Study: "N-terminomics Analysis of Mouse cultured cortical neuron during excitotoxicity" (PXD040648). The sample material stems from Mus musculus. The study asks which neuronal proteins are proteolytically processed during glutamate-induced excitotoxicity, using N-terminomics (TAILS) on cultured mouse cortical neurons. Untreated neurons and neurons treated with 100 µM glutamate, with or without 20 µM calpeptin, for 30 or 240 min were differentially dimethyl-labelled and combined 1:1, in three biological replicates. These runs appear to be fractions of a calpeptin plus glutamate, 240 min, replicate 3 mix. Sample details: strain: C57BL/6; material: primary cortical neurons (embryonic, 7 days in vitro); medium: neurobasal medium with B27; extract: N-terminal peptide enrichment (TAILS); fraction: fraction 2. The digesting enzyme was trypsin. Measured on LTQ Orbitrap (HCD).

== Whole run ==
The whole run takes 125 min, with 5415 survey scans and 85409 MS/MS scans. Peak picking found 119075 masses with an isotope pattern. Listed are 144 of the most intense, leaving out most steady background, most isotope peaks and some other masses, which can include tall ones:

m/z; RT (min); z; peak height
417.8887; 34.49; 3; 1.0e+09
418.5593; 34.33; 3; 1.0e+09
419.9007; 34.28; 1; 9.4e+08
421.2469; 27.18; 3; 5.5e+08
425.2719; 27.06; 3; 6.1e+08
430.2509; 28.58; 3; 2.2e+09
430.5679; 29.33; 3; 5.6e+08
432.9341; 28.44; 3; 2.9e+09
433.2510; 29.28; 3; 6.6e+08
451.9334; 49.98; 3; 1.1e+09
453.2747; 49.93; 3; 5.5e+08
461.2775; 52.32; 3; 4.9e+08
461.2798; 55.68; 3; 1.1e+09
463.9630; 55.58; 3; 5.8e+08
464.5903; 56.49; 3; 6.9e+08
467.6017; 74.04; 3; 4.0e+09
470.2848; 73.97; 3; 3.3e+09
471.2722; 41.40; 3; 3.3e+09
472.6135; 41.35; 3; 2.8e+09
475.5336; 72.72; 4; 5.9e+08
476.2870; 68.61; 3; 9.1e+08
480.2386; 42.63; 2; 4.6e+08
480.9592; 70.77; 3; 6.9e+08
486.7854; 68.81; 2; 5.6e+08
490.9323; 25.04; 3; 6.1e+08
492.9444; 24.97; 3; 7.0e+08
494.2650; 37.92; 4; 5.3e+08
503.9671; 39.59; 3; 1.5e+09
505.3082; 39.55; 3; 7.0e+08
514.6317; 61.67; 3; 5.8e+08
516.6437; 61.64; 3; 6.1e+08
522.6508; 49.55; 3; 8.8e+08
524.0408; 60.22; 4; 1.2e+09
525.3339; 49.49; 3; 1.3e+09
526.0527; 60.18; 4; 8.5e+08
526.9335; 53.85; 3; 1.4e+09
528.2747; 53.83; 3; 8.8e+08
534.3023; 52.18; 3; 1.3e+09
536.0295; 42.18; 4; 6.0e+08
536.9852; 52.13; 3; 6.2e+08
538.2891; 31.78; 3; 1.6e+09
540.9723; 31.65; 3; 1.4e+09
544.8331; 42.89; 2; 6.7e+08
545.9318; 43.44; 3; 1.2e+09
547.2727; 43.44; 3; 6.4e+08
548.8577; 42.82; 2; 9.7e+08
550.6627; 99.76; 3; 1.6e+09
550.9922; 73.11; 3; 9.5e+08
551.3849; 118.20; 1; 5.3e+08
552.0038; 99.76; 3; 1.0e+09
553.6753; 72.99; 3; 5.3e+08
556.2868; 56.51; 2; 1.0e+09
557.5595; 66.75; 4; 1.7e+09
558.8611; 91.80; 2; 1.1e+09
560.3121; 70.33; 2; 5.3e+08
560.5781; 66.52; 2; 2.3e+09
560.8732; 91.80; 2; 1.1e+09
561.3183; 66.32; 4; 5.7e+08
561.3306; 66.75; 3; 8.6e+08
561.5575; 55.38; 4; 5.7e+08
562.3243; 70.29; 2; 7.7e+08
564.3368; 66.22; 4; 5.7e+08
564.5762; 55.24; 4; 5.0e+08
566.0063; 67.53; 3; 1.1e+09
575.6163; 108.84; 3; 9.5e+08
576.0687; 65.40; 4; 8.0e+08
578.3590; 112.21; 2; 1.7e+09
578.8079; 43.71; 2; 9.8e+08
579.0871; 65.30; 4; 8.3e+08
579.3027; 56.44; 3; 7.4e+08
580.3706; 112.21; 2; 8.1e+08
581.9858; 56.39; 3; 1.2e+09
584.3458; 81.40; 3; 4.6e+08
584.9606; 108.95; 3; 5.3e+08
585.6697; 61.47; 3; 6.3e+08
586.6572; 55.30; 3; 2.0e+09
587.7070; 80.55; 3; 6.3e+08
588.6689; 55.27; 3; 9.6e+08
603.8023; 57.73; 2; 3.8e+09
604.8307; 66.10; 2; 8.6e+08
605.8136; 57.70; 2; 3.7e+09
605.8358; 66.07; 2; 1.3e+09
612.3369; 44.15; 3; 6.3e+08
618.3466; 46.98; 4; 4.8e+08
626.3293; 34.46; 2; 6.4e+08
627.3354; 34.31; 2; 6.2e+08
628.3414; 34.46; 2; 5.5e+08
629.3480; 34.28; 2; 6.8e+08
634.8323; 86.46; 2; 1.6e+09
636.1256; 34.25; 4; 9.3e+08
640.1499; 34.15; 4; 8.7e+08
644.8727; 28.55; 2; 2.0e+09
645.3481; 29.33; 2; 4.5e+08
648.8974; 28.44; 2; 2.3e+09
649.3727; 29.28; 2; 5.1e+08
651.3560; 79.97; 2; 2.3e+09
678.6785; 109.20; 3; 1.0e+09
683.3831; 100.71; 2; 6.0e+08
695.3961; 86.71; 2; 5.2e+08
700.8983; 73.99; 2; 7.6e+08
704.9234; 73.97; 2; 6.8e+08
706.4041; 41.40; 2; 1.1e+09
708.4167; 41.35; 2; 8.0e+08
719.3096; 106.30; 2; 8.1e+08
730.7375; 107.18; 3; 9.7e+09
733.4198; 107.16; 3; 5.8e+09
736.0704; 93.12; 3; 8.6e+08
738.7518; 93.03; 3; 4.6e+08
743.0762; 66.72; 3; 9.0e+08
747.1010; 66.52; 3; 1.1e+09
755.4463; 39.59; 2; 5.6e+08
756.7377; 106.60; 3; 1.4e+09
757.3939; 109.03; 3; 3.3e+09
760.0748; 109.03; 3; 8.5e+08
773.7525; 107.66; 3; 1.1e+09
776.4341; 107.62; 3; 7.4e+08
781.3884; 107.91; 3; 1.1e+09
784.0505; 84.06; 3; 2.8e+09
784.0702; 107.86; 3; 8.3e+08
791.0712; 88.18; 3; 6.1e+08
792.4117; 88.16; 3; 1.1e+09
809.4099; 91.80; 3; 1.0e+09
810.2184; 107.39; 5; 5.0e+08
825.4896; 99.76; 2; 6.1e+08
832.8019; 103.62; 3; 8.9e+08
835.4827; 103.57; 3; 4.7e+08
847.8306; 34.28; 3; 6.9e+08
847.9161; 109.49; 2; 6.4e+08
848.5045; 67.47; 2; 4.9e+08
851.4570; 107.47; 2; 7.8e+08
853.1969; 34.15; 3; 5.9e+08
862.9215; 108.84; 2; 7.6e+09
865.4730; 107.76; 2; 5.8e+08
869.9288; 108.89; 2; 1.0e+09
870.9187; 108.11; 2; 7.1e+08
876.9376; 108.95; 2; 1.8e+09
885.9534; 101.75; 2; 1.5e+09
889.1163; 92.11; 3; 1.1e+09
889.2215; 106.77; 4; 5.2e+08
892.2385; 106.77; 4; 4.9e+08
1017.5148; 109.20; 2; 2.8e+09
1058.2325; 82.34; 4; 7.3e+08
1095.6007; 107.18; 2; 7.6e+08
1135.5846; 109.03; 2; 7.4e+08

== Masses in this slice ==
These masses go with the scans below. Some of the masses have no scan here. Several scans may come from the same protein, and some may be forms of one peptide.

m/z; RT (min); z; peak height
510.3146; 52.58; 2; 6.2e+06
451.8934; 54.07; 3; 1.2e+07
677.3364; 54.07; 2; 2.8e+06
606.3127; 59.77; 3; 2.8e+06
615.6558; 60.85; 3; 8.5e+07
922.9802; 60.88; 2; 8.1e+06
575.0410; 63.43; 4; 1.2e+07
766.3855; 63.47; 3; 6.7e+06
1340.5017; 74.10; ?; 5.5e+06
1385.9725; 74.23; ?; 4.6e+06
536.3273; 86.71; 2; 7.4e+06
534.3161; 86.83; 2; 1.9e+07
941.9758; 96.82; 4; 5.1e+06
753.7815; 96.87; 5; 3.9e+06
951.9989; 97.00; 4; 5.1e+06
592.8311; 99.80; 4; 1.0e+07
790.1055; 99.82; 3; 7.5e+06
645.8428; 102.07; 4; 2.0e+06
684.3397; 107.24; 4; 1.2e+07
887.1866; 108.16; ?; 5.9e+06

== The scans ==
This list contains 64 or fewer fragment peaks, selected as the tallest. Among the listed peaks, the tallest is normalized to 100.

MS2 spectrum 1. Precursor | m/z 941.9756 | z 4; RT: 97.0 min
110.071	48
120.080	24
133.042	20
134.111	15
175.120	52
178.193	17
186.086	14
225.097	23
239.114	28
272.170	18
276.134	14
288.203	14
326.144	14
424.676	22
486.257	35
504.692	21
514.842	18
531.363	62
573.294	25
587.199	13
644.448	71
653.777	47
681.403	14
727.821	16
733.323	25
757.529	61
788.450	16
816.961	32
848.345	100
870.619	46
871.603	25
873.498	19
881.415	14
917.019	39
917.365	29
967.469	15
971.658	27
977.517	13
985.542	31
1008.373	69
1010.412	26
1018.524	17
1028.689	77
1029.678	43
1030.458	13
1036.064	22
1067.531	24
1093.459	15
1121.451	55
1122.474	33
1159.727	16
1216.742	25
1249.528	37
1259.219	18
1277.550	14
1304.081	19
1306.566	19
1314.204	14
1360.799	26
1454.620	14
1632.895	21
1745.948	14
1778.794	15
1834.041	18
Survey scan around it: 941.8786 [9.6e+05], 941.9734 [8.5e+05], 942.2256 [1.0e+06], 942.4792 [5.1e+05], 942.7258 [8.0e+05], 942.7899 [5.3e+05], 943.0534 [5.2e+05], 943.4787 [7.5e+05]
Peaks accounted for: 175.12: y1 +R | 288.20: y2 +I | 531.36: y4 +SK[+28.0313] | 644.45: y5 +I | 757.53: y6 +L | 870.62: y7 +L | 971.66: y8 +T | 1028.69: y9 +G | 514.84: y9++ | 1159.73: y10 +M | 1216.74: y11 +G | 1360.80: y13 +GS | 788.45: y16++ +GGT | 1632.90: y17 +G | 816.96: y17++ | 873.50: y18++ +L | 917.02: y19++ +S | 985.54: y20++ +H | 1036.06: y21++ +T | 486.26: b4 | 573.29: b5 +S | 733.32: b6 +C[+57.0215] | 848.35: b7 +D | 424.68: b7++ | 1008.37: b8 +C[+57.0215] | 504.69: b8++ | 1121.45: b9 +L | 1249.53: b10 +Q | 1306.57: b11 +G | 653.78: b11++ | 1314.20: y26-NH3++ | 1778.79: b15-NH3 | 186.09: internal-QG | 225.10: internal-HS | 239.11: internal-TH | 276.13: internal-FQ | 326.14: internal-THS | 110.07: imm H | 120.08: imm F | 133.04: imm C(cam)
Interpretation: K[+28.0313]EAESC[+57.0215]DC[+57.0215]LQGFQLTHSLGGGTGSGMGTLLISK[+28.0313]IR
Confidence in the match: 85%
Source protein: Tubulin beta-5 chain (Tubb5, P99024) (or a close relative)

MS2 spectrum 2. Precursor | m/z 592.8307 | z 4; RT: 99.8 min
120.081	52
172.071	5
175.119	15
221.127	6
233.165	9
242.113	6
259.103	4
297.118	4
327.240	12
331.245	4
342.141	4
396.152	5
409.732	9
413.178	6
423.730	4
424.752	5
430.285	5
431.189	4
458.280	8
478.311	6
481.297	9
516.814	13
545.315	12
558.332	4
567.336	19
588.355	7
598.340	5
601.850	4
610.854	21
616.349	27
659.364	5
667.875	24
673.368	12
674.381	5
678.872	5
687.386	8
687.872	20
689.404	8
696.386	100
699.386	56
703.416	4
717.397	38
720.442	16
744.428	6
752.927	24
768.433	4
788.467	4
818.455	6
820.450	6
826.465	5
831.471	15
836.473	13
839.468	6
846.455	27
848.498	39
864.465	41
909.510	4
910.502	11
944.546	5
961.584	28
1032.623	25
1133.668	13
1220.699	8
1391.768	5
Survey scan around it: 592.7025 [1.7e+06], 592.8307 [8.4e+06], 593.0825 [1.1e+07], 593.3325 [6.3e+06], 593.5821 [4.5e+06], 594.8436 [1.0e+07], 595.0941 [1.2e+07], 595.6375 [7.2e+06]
Peaks accounted for: 175.12: y1 +R | 331.25: y2 +K[+28.0313] | 478.31: y3 +F | 720.44: y5 +EL | 848.50: y6 +Q | 424.75: y6++ | 961.58: y7 +I | 481.30: y7++ | 1032.62: y8 +A | 516.81: y8++ | 1133.67: y9 +T | 567.34: y9++ | 1220.70: y10 +S | 610.85: y10++ | 667.88: y11++ +N | 1391.77: y12 +G | 696.39: y12++ | 752.93: y13++ +I | 826.47: y14++ +F | 616.35: b6 | 717.40: b7 +T | 864.47: b8 +F | 703.42: y5-NH3 | 831.47: y6-NH3 | 558.33: y9-H2O++ | 601.85: y10-H2O++ | 659.36: y11-NH3++ | 687.39: y12-H2O++ | 687.87: y12-NH3++ | 598.34: b6-H2O | 699.39: b7-H2O | 846.46: b8-H2O | 423.73: b8-H2O++ | 588.36: a6 | 689.40: a7 | 836.47: a8 | 172.07: internal-GN | 259.10: internal-GNS | 120.08: imm F
Interpretation: GLKM[+15.9949]AVTFIGNSTAIQELFK[+28.0313]R
Confidence in the match: 90%
Source protein: Tubulin beta-5 chain (Tubb5, P99024)

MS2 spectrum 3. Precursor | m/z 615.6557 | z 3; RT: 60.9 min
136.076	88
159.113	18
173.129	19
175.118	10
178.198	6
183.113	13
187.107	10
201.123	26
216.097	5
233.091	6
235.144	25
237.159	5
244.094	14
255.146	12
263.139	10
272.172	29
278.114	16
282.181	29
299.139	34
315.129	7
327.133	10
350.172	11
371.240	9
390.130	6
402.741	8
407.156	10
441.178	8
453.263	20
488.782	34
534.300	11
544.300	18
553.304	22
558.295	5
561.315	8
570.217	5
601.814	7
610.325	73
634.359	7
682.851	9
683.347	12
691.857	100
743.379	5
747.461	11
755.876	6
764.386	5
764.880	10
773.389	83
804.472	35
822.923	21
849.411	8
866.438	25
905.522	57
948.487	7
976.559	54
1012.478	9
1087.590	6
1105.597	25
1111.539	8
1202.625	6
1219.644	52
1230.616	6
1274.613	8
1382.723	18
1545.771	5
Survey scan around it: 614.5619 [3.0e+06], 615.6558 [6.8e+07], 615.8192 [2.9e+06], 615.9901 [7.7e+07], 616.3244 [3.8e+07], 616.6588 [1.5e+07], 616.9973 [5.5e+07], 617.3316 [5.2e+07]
Peaks accounted for: 175.12: y1 +R | 272.17: y2 +P | 371.24: y3 +V | 534.30: y4 +Y | 804.47: y7 +GGK[+28.0313] | 402.74: y7++ | 905.52: y8 +T | 453.26: y8++ | 976.56: y9 +A | 488.78: y9++ | 1105.60: y10 +E | 553.30: y10++ | 1219.64: y11 +N | 610.33: y11++ | 691.86: y12++ +Y | 1545.77: y13 +Y | 773.39: y13++ | 822.92: y14++ +V | 866.44: y15++ +S | 201.12: b2 +IS | 255.15: y2-NH3 | 1087.59: y10-H2O | 544.30: y10-H2O++ | 1202.63: y11-NH3 | 601.81: y11-NH3++ | 682.85: y12-H2O++ | 683.35: y12-NH3++ | 764.39: y13-H2O++ | 764.88: y13-NH3++ | 183.11: b2-H2O | 282.18: b3-H2O | 173.13: a2 | 159.11: internal-SV-CO | 187.11: internal-SV | 216.10: internal-TGG | 235.14: internal-VY-CO | 244.09: internal-NE | 263.14: internal-VY | 278.11: internal-YN | 299.14: internal-YY-CO | 315.13: internal-NEA | 327.13: internal-YY | 350.17: internal-SVY | 407.16: internal-YNE | 441.18: internal-YYN | 570.22: internal-YYNE | 136.08: imm Y
Interpretation: ISVYYNEATGGK[+28.0313]YVPR
Confidence in the match: 85%
Source protein: Tubulin beta-5 chain (Tubb5, P99024)

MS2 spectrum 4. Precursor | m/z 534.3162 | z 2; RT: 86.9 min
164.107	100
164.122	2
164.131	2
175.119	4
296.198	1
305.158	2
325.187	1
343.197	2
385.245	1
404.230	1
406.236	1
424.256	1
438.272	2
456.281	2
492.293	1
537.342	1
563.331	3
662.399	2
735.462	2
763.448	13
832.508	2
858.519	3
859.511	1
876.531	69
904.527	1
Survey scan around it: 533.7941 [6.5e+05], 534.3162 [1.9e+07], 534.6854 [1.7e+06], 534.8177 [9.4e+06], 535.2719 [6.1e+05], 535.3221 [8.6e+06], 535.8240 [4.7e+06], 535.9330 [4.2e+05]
Peaks accounted for: 175.12: y1 +R | 492.29: y4 +AVF | 563.33: y5 +A | 662.40: y6 +V | 763.45: y7 +T | 876.53: y8 +L | 406.24: b3 +[+28.0313]-YLT | 305.16: y2-NH3 | 404.23: y3-NH3 | 858.52: y8-H2O | 859.51: y8-NH3 | 164.11: a1 | 343.20: internal-TVAA | 385.25: internal-LTVA
Interpretation: [+28.0313]-YLTVAAVFR
Confidence in the match: 90%
Source protein: Tubulin beta-5 chain (Tubb5, P99024) (or a close relative)

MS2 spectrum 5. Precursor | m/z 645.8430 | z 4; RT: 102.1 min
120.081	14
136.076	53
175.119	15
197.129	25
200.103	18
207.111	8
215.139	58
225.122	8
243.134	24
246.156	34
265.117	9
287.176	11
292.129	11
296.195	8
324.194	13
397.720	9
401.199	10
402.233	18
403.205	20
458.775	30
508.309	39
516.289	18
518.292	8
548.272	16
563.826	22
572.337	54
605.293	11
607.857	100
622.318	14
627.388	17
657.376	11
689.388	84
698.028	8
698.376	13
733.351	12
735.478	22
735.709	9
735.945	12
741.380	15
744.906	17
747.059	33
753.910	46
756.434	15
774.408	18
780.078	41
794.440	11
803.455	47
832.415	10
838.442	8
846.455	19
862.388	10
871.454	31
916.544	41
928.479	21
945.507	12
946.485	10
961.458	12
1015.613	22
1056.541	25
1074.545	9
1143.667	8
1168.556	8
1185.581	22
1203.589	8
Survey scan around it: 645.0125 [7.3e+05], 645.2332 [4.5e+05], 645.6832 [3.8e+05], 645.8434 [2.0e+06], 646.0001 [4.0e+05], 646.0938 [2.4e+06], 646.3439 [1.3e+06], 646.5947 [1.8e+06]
Peaks accounted for: 175.12: y1 +R | 403.21: y4 +GNG | 516.29: y5 +L | 803.46: y7 +K[+28.0313]M | 402.23: y7++ | 916.54: y8 +I | 458.78: y8++ | 1015.61: y9 +V | 508.31: y9++ | 1143.67: y10 +Q | 572.34: y10++ | 607.86: y11++ +A | 689.39: y12++ +Y | 753.91: y13++ +E | 846.46: y15++ +GQ | 698.03: y18+++ +K[+28.0313]ED | 747.06: y19+++ +F | 780.08: y20+++ +V | 243.13: b2 +EL | 946.49: b8 | 1074.55: b9 +Q | 1203.59: b10 +E | 563.83: y10-NH3++ | 744.91: y13-H2O++ | 225.12: b2-H2O | 324.19: b3-H2O | 627.39: b5-H2O | 756.43: b6-H2O | 871.45: b7-H2O | 928.48: b8-H2O | 1056.54: b9-H2O | 1185.58: b10-H2O | 215.14: a2 | 200.10: internal-AQ | 548.27: internal-FK[+28.0313]ED | 120.08: imm F | 136.08: imm Y
Interpretation: ELVFK[+28.0313]EDGQEYAQVIK[+28.0313]MLGNGR
Confidence in the match: 85%
Source protein: Eukaryotic translation initiation factor 1A, X-chromosomal (Eif1ax, Q8BMJ3) (or a close relative)

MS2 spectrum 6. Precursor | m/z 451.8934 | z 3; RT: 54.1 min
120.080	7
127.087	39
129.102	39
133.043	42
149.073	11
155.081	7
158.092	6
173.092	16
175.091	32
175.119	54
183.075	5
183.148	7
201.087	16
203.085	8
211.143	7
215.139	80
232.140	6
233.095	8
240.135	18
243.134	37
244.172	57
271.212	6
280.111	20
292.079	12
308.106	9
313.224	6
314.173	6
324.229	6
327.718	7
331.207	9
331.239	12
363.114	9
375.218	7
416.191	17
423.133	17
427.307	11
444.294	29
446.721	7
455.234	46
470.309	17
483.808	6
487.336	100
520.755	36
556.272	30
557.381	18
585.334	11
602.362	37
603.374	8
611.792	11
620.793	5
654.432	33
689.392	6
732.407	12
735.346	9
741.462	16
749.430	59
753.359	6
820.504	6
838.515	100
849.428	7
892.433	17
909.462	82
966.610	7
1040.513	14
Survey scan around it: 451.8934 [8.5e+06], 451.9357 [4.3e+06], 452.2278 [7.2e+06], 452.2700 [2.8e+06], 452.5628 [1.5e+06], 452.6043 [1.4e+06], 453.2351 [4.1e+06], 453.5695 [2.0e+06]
Peaks accounted for: 175.12: y1 +R | 487.34: y4 +GVK[+28.0313] | 244.17: y4++ | 602.36: y5 +D | 749.43: y6 +F | 375.22: y6++ | 909.46: y7 +C[+57.0215] | 455.23: y7++ | 1040.51: y8 +M | 520.76: y8++ | 556.27: y9++ +A | 620.79: y10++ +E | 243.13: b2 +LE | 314.17: b3 +A | 158.09: y1-NH3 | 470.31: y4-NH3 | 585.33: y5-NH3 | 732.41: y6-NH3 | 892.43: y7-NH3 | 446.72: y7-NH3++ | 611.79: y10-H2O++ | 215.14: a2 | 173.09: internal-EA-CO | 175.09: internal-AM-CO | 183.08: internal-EA-H2O | 201.09: internal-EA | 203.09: internal-AM | 280.11: internal-C[+57.0215]F-CO | 292.08: internal-MC[+57.0215] | 308.11: internal-C[+57.0215]F | 313.22: internal-GVK[+28.0313] | 363.11: internal-AMC[+57.0215] | 423.13: internal-C[+57.0215]FD | 120.08: imm F | 133.04: imm C(cam)
Interpretation: LEAMC[+57.0215]FDGVK[+28.0313]R
Confidence in the match: 90%
Source protein: Eukaryotic translation initiation factor 1A, X-chromosomal (Eif1ax, Q8BMJ3)

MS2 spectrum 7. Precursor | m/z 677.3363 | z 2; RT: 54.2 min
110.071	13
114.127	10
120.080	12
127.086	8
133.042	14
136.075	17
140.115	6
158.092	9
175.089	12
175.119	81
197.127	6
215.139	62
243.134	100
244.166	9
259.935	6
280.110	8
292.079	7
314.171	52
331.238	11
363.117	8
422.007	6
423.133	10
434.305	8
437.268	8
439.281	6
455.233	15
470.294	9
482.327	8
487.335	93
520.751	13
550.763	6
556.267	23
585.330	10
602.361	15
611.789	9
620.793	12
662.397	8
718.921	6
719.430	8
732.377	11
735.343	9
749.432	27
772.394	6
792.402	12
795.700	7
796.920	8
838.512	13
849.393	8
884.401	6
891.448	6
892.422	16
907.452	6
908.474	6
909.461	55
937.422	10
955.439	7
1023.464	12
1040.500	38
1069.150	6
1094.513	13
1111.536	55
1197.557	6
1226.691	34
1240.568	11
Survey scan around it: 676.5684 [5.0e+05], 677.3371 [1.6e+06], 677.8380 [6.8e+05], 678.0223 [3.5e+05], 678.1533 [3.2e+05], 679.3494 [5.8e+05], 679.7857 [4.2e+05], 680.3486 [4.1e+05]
Same neutral mass as scan 6, at another charge and at about the same time. Recurring here: that scan's y5, y6, y7, y7++, y8, y8++, y9++ and y10++.
Peaks accounted for: 175.12: y1 +R | 487.34: y4 +GVK[+28.0313] | 602.36: y5 +D | 749.43: y6 +F | 909.46: y7 +C[+57.0215] | 455.23: y7++ | 1040.50: y8 +M | 520.75: y8++ | 1111.54: y9 +A | 556.27: y9++ | 1240.57: y10 +E | 620.79: y10++ | 243.13: b2 +LE | 314.17: b3 +A | 158.09: y1-NH3 | 585.33: y5-NH3 | 891.45: y7-H2O | 1023.46: y8-NH3 | 1094.51: y9-NH3 | 611.79: y10-H2O++ | 215.14: a2 | 292.08: internal-MC[+57.0215] | 363.12: internal-AMC[+57.0215] | 423.13: internal-C[+57.0215]FD | 120.08: imm F | 133.04: imm C(cam)
Interpretation: LEAMC[+57.0215]FDGVK[+28.0313]R
Confidence in the match: 90%
Source protein: Eukaryotic translation initiation factor 1A, X-chromosomal (Eif1ax, Q8BMJ3)

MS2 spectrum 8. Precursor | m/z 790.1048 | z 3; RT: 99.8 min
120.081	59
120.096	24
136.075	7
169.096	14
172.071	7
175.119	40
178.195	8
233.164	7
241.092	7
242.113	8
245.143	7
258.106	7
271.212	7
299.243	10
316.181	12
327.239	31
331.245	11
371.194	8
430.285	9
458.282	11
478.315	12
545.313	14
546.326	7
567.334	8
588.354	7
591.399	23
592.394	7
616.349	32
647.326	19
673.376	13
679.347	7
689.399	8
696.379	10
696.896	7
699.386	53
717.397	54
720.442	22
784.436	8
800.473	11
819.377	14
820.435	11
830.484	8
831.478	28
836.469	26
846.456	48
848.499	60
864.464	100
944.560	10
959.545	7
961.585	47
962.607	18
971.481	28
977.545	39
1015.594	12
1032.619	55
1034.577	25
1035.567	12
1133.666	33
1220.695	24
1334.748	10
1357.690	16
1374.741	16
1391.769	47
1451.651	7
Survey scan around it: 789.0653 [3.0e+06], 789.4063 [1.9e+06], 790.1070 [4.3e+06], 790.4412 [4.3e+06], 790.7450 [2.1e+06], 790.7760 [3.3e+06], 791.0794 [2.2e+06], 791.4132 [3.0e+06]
The same neutral mass as scan 2, in a different charge state and at about the same time. Shared peaks include scan 2's y6, y7, y8, y9, y9++, y10, y12 and y12++.
Peaks accounted for: 175.12: y1 +R | 331.25: y2 +K[+28.0313] | 478.32: y3 +F | 591.40: y4 +L | 720.44: y5 +E | 848.50: y6 +Q | 961.59: y7 +I | 1032.62: y8 +A | 1133.67: y9 +T | 567.33: y9++ | 1220.70: y10 +S | 1334.75: y11 +N | 1391.77: y12 +G | 696.38: y12++ | 1035.57: y18++ | 616.35: b6 | 717.40: b7 +T | 864.46: b8 +F | 977.55: b9 +I | 1034.58: b10 +G | 830.48: y6-H2O | 831.48: y6-NH3 | 944.56: y7-NH3 | 1015.59: y8-NH3 | 1374.74: y12-NH3 | 699.39: b7-H2O | 846.46: b8-H2O | 959.55: b9-H2O | 271.21: a3 | 588.35: a6 | 689.40: a7 | 836.47: a8 | 784.44: prec-NH3+++ | 172.07: internal-GN | 258.11: internal-QE | 371.19: internal-IQE | 546.33: internal-ELFK[+28.0313] | 120.08: imm F
Interpretation: GLKM[+15.9949]AVTFIGNSTAIQELFK[+28.0313]R
Confidence in the match: 90%
Source protein: Tubulin beta-5 chain (Tubb5, P99024)

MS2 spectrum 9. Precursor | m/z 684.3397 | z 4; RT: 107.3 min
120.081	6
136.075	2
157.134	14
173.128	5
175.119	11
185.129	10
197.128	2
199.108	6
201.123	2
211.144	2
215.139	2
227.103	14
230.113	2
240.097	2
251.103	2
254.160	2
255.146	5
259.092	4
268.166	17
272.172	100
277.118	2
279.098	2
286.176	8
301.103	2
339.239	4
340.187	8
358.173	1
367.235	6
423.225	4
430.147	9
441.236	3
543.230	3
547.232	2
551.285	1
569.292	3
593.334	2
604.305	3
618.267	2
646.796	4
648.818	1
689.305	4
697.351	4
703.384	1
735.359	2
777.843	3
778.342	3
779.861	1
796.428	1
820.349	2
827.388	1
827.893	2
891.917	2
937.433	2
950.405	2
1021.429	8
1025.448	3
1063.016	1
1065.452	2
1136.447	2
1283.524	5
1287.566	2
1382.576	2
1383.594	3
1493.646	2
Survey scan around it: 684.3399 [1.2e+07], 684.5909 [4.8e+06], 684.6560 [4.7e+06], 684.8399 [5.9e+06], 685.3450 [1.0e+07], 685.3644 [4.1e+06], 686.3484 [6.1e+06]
Peaks accounted for: 175.12: y1 +R | 272.17: y2 +P | 547.23: y4 +C[+57.0215]D | 618.27: y5 +A | 689.31: y6 +A | 820.35: y7 +M | 646.80: y11++ | 777.84: y13++ +FD | 827.39: y14++ +V | 185.13: b2 +AL | 286.18: b3 +T | 254.16: y2-H2O | 255.15: y2-NH3 | 268.17: b3-H2O | 367.24: b4-H2O | 593.33: b6-H2O | 157.13: a2 | 173.13: internal-TV-CO | 197.13: internal-VP | 199.11: internal-PE-CO | 201.12: internal-TV | 215.14: internal-LT | 227.10: internal-PE | 230.11: internal-TQ | 340.19: internal-PEL | 358.17: internal-TQQ | 441.24: internal-PELT | 569.29: internal-PELTQ | 697.35: internal-PELTQQ | 120.08: imm F | 778.34: y13++ M+1 | 827.89: y14++ M+1
Interpretation: ALTVPELTQQVFDAK[+28.0313]NMMAAC[+57.0215]DPR
Confidence in the match: 35%
Source protein: Tubulin beta-5 chain (Tubb5, P99024), if the peptide is right

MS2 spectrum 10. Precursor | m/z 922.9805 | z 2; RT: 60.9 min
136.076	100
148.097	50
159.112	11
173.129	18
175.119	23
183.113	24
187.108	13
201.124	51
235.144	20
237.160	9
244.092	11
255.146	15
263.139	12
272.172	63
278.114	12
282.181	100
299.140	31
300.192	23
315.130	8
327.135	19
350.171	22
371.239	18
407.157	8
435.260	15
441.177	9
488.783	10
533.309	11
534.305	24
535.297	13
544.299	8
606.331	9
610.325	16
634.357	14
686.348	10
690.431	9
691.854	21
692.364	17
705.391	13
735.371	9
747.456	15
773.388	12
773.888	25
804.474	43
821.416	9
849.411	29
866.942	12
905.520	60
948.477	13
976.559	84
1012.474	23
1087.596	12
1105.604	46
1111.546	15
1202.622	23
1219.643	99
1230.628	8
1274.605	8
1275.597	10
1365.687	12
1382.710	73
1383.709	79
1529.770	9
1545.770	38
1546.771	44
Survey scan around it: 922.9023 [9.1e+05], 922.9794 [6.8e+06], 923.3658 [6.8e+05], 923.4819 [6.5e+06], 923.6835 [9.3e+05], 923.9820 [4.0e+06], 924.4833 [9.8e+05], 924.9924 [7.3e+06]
The same neutral mass as scan 3, at another charge and at about the same time. The peaks in common include that scan's y9, y9++, y10, y11, y11++, y12++, y13 and y13++.
Peaks accounted for: 175.12: y1 +R | 272.17: y2 +P | 371.24: y3 +V | 534.31: y4 +Y | 690.43: y5 +K[+28.0313] | 747.46: y6 +G | 804.47: y7 +G | 905.52: y8 +T | 976.56: y9 +A | 488.78: y9++ | 1105.60: y10 +E | 1219.64: y11 +N | 610.33: y11++ | 1382.71: y12 +Y | 691.85: y12++ | 1545.77: y13 +Y | 773.39: y13++ | 201.12: b2 +IS | 300.19: b3 +V | 255.15: y2-NH3 | 1087.60: y10-H2O | 544.30: y10-H2O++ | 1202.62: y11-NH3 | 1365.69: y12-NH3 | 183.11: b2-H2O | 282.18: b3-H2O | 173.13: a2 | 159.11: internal-SV-CO | 187.11: internal-SV | 235.14: internal-VY-CO | 244.09: internal-NE | 263.14: internal-VY | 278.11: internal-YN | 299.14: internal-YY-CO | 315.13: internal-NEA | 327.14: internal-YY | 350.17: internal-SVY | 407.16: internal-YNE | 441.18: internal-YYN | 136.08: imm Y | 1383.71: y12 M+1 | 1546.77: y13 M+1
Interpretation: ISVYYNEATGGK[+28.0313]YVPR
Confidence in the match: 90%
Source protein: Tubulin beta-5 chain (Tubb5, P99024)

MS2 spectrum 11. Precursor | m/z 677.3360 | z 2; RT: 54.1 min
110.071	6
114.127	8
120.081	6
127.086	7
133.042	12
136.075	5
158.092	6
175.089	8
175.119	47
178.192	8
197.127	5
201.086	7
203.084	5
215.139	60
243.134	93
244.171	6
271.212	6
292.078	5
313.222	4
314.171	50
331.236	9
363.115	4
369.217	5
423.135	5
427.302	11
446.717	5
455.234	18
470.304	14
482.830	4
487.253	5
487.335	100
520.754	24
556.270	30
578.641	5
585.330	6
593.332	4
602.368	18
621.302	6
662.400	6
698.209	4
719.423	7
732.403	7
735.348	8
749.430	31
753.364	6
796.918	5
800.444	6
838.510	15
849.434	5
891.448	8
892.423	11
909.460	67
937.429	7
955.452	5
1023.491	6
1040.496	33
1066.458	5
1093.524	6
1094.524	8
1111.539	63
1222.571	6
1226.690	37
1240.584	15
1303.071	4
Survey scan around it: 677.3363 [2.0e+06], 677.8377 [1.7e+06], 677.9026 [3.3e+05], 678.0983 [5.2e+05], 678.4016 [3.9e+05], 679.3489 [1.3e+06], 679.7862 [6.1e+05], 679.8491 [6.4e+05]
Same precursor as scan 7 and at about the same time. The peaks in common include that scan's y6, y7, y7++, y8, y8++, y9, y9++ and y10.
Peaks accounted for: 175.12: y1 +R | 487.34: y4 +GVK[+28.0313] | 749.43: y6 +FD | 909.46: y7 +C[+57.0215] | 455.23: y7++ | 1040.50: y8 +M | 520.75: y8++ | 1111.54: y9 +A | 556.27: y9++ | 1240.58: y10 +E | 243.13: b2 +LE | 314.17: b3 +A | 158.09: y1-NH3 | 470.30: y4-NH3 | 585.33: y5-NH3 | 732.40: y6-NH3 | 891.45: y7-H2O | 446.72: y7-NH3++ | 1093.52: y9-H2O | 1222.57: y10-H2O | 215.14: a2 | 175.09: internal-AM-CO | 201.09: internal-EA | 203.08: internal-AM | 292.08: internal-MC[+57.0215] | 313.22: internal-GVK[+28.0313] | 363.12: internal-AMC[+57.0215] | 423.14: internal-C[+57.0215]FD | 120.08: imm F | 133.04: imm C(cam) | 1094.52: y9-H2O M+1
Interpretation: LEAMC[+57.0215]FDGVK[+28.0313]R
Confidence in the match: 85%
Source protein: Eukaryotic translation initiation factor 1A, X-chromosomal (Eif1ax, Q8BMJ3)

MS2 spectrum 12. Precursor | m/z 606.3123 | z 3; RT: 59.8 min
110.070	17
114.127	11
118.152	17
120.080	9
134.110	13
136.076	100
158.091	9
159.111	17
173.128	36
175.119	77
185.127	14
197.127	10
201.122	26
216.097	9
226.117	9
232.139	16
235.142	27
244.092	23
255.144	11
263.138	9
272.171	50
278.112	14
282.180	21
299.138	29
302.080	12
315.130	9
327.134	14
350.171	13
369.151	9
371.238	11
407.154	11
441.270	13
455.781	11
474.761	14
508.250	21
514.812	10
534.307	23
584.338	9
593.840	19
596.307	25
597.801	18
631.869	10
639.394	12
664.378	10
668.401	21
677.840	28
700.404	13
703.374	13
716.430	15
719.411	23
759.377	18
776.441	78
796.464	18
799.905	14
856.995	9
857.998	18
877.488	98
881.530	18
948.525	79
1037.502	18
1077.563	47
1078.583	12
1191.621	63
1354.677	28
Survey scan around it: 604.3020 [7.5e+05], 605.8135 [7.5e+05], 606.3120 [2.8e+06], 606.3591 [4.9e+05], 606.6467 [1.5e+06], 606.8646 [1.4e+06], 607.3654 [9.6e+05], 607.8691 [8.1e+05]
Against scan 3, the neutral mass is about 28.03 Da lighter. Shared peaks include scan 3's b2, y1, y2, y3 and y4. Shifted by that mass, divided by the ion's charge: that scan's y7 to 776.44, y8 to 877.49, y9 to 948.53, y9++ to 474.76, y10 to 1077.56.
Peaks accounted for: 175.12: y1 +R | 272.17: y2 +P | 371.24: y3 +V | 534.31: y4 +Y | 719.41: y6 +GK | 776.44: y7 +G | 877.49: y8 +T | 948.53: y9 +A | 474.76: y9++ | 1077.56: y10 +E | 1191.62: y11 +N | 596.31: y11++ | 1354.68: y12 +Y | 677.84: y12++ | 759.38: y13++ +Y | 201.12: b2 +IS | 158.09: y1-NH3 | 255.14: y2-NH3 | 799.91: y14-H2O++ | 282.18: b3-H2O | 173.13: a2 | 197.13: internal-VP | 216.10: internal-TGG | 235.14: internal-VY-CO | 244.09: internal-NE | 263.14: internal-VY | 278.11: internal-YN | 299.14: internal-YY-CO | 315.13: internal-NEA | 327.13: internal-YY | 350.17: internal-SVY | 407.15: internal-YNE | 136.08: imm Y
Interpretation: ISVYYNEATGGKYVPR
Confidence in the match: 99%
Source protein: Tubulin beta-5 chain (Tubb5, P99024)

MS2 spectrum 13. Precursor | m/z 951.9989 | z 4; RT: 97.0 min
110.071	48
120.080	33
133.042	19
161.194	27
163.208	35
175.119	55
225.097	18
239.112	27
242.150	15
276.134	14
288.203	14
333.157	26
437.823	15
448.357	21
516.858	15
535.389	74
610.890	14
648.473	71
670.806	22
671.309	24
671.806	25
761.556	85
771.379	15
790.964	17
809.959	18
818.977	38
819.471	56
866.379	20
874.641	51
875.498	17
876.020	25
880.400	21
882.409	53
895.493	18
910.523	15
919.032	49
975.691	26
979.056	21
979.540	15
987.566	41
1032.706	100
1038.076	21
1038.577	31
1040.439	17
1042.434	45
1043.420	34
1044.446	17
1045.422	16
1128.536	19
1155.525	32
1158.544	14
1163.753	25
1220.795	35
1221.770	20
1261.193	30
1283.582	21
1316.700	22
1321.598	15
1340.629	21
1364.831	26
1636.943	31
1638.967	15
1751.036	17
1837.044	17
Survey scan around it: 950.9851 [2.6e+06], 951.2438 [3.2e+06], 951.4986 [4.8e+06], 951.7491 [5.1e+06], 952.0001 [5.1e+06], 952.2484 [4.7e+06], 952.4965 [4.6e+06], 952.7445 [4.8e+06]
Peaks accounted for: 175.12: y1 +R | 288.20: y2 +I | 448.36: y3 +K[+32.0564] | 535.39: y4 +S | 648.47: y5 +I | 761.56: y6 +L | 874.64: y7 +L | 437.82: y7++ | 975.69: y8 +T | 1032.71: y9 +G | 516.86: y9++ | 1163.75: y10 +M | 610.89: y11++ +G | 1364.83: y13 +GS | 1636.94: y17 | 818.98: y17++ | 875.50: y18++ +L | 1837.04: y19 +S | 919.03: y19++ | 987.57: y20++ +H | 1038.08: y21++ +T | 1044.45: b8 | 671.81: b11++ +LQG | 809.96: y17-H2O++ | 910.52: y19-NH3++ | 979.06: y20-NH3++ | 225.10: internal-HS | 239.11: internal-TH | 242.15: internal-LQ | 276.13: internal-FQ | 333.16: internal-QGF | 110.07: imm H | 120.08: imm F | 133.04: imm C(cam) | 1038.58: y21++ M+1
Interpretation: [+32.0564]-K[+32.0564]EAESC[+57.0215]DC[+57.0215]LQGFQLTHSLGGGTGSGMGTLLISK[+32.0564]IR
Confidence in the match: 90%
Source protein: Tubulin beta-5 chain (Tubb5, P99024) (or a close relative)

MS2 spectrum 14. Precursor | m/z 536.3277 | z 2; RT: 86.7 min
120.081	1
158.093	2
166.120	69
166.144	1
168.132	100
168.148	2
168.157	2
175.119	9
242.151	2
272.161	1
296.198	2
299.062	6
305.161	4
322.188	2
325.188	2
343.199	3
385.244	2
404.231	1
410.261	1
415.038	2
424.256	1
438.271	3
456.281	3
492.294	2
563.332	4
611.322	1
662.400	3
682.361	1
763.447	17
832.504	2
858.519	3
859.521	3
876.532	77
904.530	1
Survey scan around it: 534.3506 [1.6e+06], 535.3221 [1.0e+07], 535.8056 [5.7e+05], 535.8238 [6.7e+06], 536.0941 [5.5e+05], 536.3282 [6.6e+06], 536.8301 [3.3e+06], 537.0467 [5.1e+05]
Compared with scan 4, the neutral mass is about 4.02 Da heavier. Recurring here: scan 4's y1, y4, y5, y6, y7 and y8. Shifted by that mass: scan 4's b3 to 410.26.
Peaks accounted for: 175.12: y1 +R | 322.19: y2 +F | 492.29: y4 +AV | 563.33: y5 +A | 662.40: y6 +V | 763.45: y7 +T | 876.53: y8 +L | 410.26: b3 +[+32.0564]-YLT | 158.09: y1-NH3 | 305.16: y2-NH3 | 404.23: y3-NH3 | 858.52: y8-H2O | 168.13: a1 | 242.15: internal-VAA | 272.16: internal-TVA | 343.20: internal-TVAA | 385.24: internal-LTVA | 120.08: imm F | 859.52: y8-H2O M+1
Interpretation: [+32.0564]-YLTVAAVFR
Confidence in the match: 90%
Source protein: Tubulin beta-5 chain (Tubb5, P99024) (or a close relative)

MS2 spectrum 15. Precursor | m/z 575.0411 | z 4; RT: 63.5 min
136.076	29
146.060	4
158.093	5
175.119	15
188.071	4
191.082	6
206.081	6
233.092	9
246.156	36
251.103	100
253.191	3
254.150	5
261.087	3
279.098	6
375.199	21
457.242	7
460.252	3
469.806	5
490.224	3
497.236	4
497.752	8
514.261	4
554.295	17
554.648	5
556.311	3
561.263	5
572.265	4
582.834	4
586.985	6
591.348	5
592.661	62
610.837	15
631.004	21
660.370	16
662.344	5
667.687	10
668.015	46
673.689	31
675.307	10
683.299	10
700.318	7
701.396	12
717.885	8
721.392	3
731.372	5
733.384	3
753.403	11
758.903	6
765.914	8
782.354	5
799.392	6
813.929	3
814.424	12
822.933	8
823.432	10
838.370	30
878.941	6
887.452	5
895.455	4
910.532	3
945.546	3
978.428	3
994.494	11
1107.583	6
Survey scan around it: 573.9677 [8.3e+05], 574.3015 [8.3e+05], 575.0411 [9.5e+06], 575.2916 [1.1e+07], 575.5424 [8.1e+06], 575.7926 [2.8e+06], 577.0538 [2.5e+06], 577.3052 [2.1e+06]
Peaks accounted for: 175.12: y1 +R | 246.16: y2 +A | 375.20: y3 +E | 490.22: y4 +D | 561.26: y5 +A | 675.31: y6 +N | 838.37: y7 +Y | 994.49: y8 +K[+28.0313] | 497.75: y8++ | 1107.58: y9 +L | 554.30: y9++ | 610.84: y10++ +I | 660.37: y11++ +V | 717.89: y12++ +D | 753.40: y13++ +A | 554.65: y14+++ +K[+28.0313] | 592.66: y15+++ +N | 631.00: y16+++ +D | 673.69: y17+++ +Q | 279.10: b2 +DY | 158.09: y1-NH3 | 261.09: b2-H2O | 721.39: b12-H2O++ | 895.46: b15-H2O++ | 251.10: a2 | 457.24: internal-DNK[+28.0313]A | 514.26: internal-QDNK[+28.0313] | 136.08: imm Y
Interpretation: DYQDNK[+28.0313]ADVILK[+28.0313]YNADEAR
Confidence in the match: 85%
Source protein: Eukaryotic translation initiation factor 1A, X-chromosomal (Eif1ax, Q8BMJ3) (or a close relative)

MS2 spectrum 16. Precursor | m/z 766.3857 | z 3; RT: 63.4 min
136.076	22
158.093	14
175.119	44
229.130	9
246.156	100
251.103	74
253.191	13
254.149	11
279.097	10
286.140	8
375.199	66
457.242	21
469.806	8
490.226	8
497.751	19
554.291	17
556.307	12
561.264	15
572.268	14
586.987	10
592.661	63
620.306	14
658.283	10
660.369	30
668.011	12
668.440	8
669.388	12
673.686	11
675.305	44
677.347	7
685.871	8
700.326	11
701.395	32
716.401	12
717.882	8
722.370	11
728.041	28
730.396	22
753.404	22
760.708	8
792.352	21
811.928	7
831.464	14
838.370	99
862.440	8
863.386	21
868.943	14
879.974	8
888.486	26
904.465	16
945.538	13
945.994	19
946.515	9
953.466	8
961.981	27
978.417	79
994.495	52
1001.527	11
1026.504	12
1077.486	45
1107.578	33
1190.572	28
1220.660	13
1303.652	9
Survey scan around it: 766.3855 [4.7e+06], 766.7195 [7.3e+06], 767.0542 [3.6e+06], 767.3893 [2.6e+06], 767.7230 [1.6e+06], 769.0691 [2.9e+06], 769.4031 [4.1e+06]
Same neutral mass as scan 15, in a different charge state and at about the same time. The peaks in common include that scan's y8, y8++, y9, y9++, y11++, y12++, y13++ and y17+++.
Peaks accounted for: 175.12: y1 +R | 246.16: y2 +A | 375.20: y3 +E | 490.23: y4 +D | 561.26: y5 +A | 675.31: y6 +N | 838.37: y7 +Y | 994.50: y8 +K[+28.0313] | 497.75: y8++ | 1107.58: y9 +L | 554.29: y9++ | 1220.66: y10 +I | 660.37: y11++ +V | 717.88: y12++ +D | 753.40: y13++ +A | 831.46: y14++ +K[+28.0313] | 888.49: y15++ +N | 945.99: y16++ +D | 673.69: y17+++ +Q | 728.04: y18+++ +Y | 279.10: b2 +DY | 792.35: b6 | 863.39: b7 +A | 978.42: b8 +D | 1077.49: b9 +V | 1190.57: b10 +I | 1303.65: b11 +L | 730.40: b12++ +K[+28.0313] | 811.93: b13++ +Y | 868.94: b14++ +N | 904.47: b15++ +A | 961.98: b16++ +D | 1026.50: b17++ +E | 158.09: y1-NH3 | 229.13: y2-NH3 | 658.28: y6-NH3 | 879.97: y15-NH3++ | 953.47: b16-NH3++ | 251.10: a2 | 760.71: prec-NH3+++ | 286.14: internal-ADV | 457.24: internal-DNK[+28.0313]A | 136.08: imm Y
Interpretation: DYQDNK[+28.0313]ADVILK[+28.0313]YNADEAR
Confidence in the match: 90%
Source protein: Eukaryotic translation initiation factor 1A, X-chromosomal (Eif1ax, Q8BMJ3) (or a close relative)

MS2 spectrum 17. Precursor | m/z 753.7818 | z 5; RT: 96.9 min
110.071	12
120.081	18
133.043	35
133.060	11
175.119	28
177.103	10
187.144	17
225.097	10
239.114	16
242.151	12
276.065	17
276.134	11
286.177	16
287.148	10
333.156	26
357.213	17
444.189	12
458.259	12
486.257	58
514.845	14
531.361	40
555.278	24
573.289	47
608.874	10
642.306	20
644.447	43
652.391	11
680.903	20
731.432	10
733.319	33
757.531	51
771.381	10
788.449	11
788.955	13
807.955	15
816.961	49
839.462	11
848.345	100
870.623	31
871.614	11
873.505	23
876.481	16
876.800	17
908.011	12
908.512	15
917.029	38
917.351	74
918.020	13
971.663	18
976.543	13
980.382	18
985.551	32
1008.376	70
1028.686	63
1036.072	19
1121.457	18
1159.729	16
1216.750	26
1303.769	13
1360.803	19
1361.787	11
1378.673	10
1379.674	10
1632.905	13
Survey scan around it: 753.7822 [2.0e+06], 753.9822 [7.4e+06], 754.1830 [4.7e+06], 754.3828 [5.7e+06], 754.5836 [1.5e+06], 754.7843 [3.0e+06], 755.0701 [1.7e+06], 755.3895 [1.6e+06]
Same neutral mass as scan 1, at another charge and at about the same time. Shared peaks include scan 1's y13, y16++, y17, y17++, y18++, y19++, y20++ and y21++.
Peaks accounted for: 175.12: y1 +R | 531.36: y4 +SK[+28.0313]I | 644.45: y5 +I | 757.53: y6 +L | 870.62: y7 +L | 971.66: y8 +T | 1028.69: y9 +G | 514.85: y9++ | 1159.73: y10 +M | 1216.75: y11 +G | 608.87: y11++ | 1303.77: y12 +S | 652.39: y12++ | 1360.80: y13 +G | 680.90: y13++ | 731.43: y14++ +T | 788.45: y16++ +GG | 1632.91: y17 +G | 816.96: y17++ | 873.51: y18++ +L | 917.03: y19++ +S | 985.55: y20++ +H | 1036.07: y21++ +T | 839.46: y25+++ | 286.18: b2 +K[+28.0313]E | 357.21: b3 +A | 486.26: b4 +E | 573.29: b5 +S | 287.15: b5++ | 733.32: b6 +C[+57.0215] | 848.35: b7 +D | 1008.38: b8 +C[+57.0215] | 1121.46: b9 +L | 807.96: y17-H2O++ | 908.01: y19-H2O++ | 908.51: y19-NH3++ | 976.54: y20-H2O++ | 555.28: b5-H2O | 458.26: a4 | 980.38: a8 | 225.10: internal-HS | 239.11: internal-TH | 242.15: internal-LQ | 276.07: internal-C[+57.0215]D | 276.13: internal-FQ | 333.16: internal-QGF | 110.07: imm H | 120.08: imm F | 133.04: imm C(cam) | 788.96: y16++ M+1
Interpretation: K[+28.0313]EAESC[+57.0215]DC[+57.0215]LQGFQLTHSLGGGTGSGMGTLLISK[+28.0313]IR
Confidence in the match: 85%
Source protein: Tubulin beta-5 chain (Tubb5, P99024) (or a close relative)

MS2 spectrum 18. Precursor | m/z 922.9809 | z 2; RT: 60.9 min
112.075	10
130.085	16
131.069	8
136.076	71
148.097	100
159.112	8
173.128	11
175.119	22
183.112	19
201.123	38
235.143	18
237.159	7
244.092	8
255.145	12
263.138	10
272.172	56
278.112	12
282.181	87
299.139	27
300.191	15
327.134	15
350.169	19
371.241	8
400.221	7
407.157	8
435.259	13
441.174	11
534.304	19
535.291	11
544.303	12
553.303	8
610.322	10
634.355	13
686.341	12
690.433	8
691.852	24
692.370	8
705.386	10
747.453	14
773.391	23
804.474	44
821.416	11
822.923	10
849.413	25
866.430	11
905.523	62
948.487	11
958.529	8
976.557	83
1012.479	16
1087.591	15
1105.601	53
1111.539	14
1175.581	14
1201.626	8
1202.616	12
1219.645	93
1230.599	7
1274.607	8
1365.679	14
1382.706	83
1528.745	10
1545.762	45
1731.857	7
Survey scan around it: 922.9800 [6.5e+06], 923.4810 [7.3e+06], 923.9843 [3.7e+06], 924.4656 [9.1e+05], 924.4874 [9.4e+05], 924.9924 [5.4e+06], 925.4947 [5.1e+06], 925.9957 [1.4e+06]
Same precursor as scan 10 and at about the same time. Shared peaks include that scan's y9, y10, y11, y11++, y12, y12++, y13 and y13++.
Peaks accounted for: 175.12: y1 +R | 272.17: y2 +P | 371.24: y3 +V | 534.30: y4 +Y | 690.43: y5 +K[+28.0313] | 747.45: y6 +G | 804.47: y7 +G | 905.52: y8 +T | 976.56: y9 +A | 1105.60: y10 +E | 553.30: y10++ | 1219.65: y11 +N | 610.32: y11++ | 1382.71: y12 +Y | 691.85: y12++ | 1545.76: y13 +Y | 773.39: y13++ | 822.92: y14++ +V | 1731.86: y15 +S | 866.43: y15++ | 201.12: b2 +IS | 300.19: b3 +V | 255.15: y2-NH3 | 1087.59: y10-H2O | 544.30: y10-H2O++ | 1201.63: y11-H2O | 1202.62: y11-NH3 | 1365.68: y12-NH3 | 1528.75: y13-NH3 | 183.11: b2-H2O | 282.18: b3-H2O | 173.13: a2 | 235.14: internal-VY-CO | 244.09: internal-NE | 263.14: internal-VY | 278.11: internal-YN | 299.14: internal-YY-CO | 327.13: internal-YY | 350.17: internal-SVY | 407.16: internal-YNE | 441.17: internal-YYN | 136.08: imm Y
Interpretation: ISVYYNEATGGK[+28.0313]YVPR
Confidence in the match: 90%
Source protein: Tubulin beta-5 chain (Tubb5, P99024)

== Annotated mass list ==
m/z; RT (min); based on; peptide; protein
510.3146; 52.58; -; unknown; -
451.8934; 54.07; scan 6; LEAMC[+57.0215]FDGVK[+28.0313]R; Eif1ax
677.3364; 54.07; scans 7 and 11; LEAMC[+57.0215]FDGVK[+28.0313]R; Eif1ax
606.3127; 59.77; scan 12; ISVYYNEATGGKYVPR; Tubb5
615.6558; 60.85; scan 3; ISVYYNEATGGK[+28.0313]YVPR; Tubb5
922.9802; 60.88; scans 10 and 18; ISVYYNEATGGK[+28.0313]YVPR; Tubb5
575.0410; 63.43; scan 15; DYQDNK[+28.0313]ADVILK[+28.0313]YNADEAR; Eif1ax (or a close relative)
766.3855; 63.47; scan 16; DYQDNK[+28.0313]ADVILK[+28.0313]YNADEAR; Eif1ax (or a close relative)
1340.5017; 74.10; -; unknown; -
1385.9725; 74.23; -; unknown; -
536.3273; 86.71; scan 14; [+32.0564]-YLTVAAVFR; Tubb5 (or a close relative)
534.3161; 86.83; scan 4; [+28.0313]-YLTVAAVFR; Tubb5 (or a close relative)
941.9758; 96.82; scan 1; K[+28.0313]EAESC[+57.0215]DC[+57.0215]LQGFQLTHSLGGGTGSGMGTLLISK[+28.0313]IR; Tubb5 (or a close relative)
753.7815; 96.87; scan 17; K[+28.0313]EAESC[+57.0215]DC[+57.0215]LQGFQLTHSLGGGTGSGMGTLLISK[+28.0313]IR; Tubb5 (or a close relative)
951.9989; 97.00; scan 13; [+32.0564]-K[+32.0564]EAESC[+57.0215]DC[+57.0215]LQGFQLTHSLGGGTGSGMGTLLISK[+32.0564]IR; Tubb5 (or a close relative)
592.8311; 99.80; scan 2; GLKM[+15.9949]AVTFIGNSTAIQELFK[+28.0313]R; Tubb5
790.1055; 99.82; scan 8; GLKM[+15.9949]AVTFIGNSTAIQELFK[+28.0313]R; Tubb5
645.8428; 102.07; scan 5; ELVFK[+28.0313]EDGQEYAQVIK[+28.0313]MLGNGR; Eif1ax (or a close relative)
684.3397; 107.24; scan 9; ALTVPELTQQVFDAK[+28.0313]NMMAAC[+57.0215]DPR (only a guess); Tubb5, if the peptide is right
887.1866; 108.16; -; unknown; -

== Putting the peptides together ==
- Scans 1, 2, 3, 4, 8, 10, 12, 13, 14, 17 and 18: 4 peptides of Tubulin beta-5 chain (Tubb5, P99024). These scans cover residues 47-62, 122-156, 310-318 and 360-380 of its 444 residues. 2 of the peptides could also come from a close relative. Scan 9 may belong here too.
- Scans 5, 6, 7, 11, 15 and 16: 3 peptides of Eukaryotic translation initiation factor 1A, X-chromosomal (Eif1ax, Q8BMJ3). These scans cover residues 25-57 and 83-101 of its 144 residues. 2 of the peptides could also come from a close relative.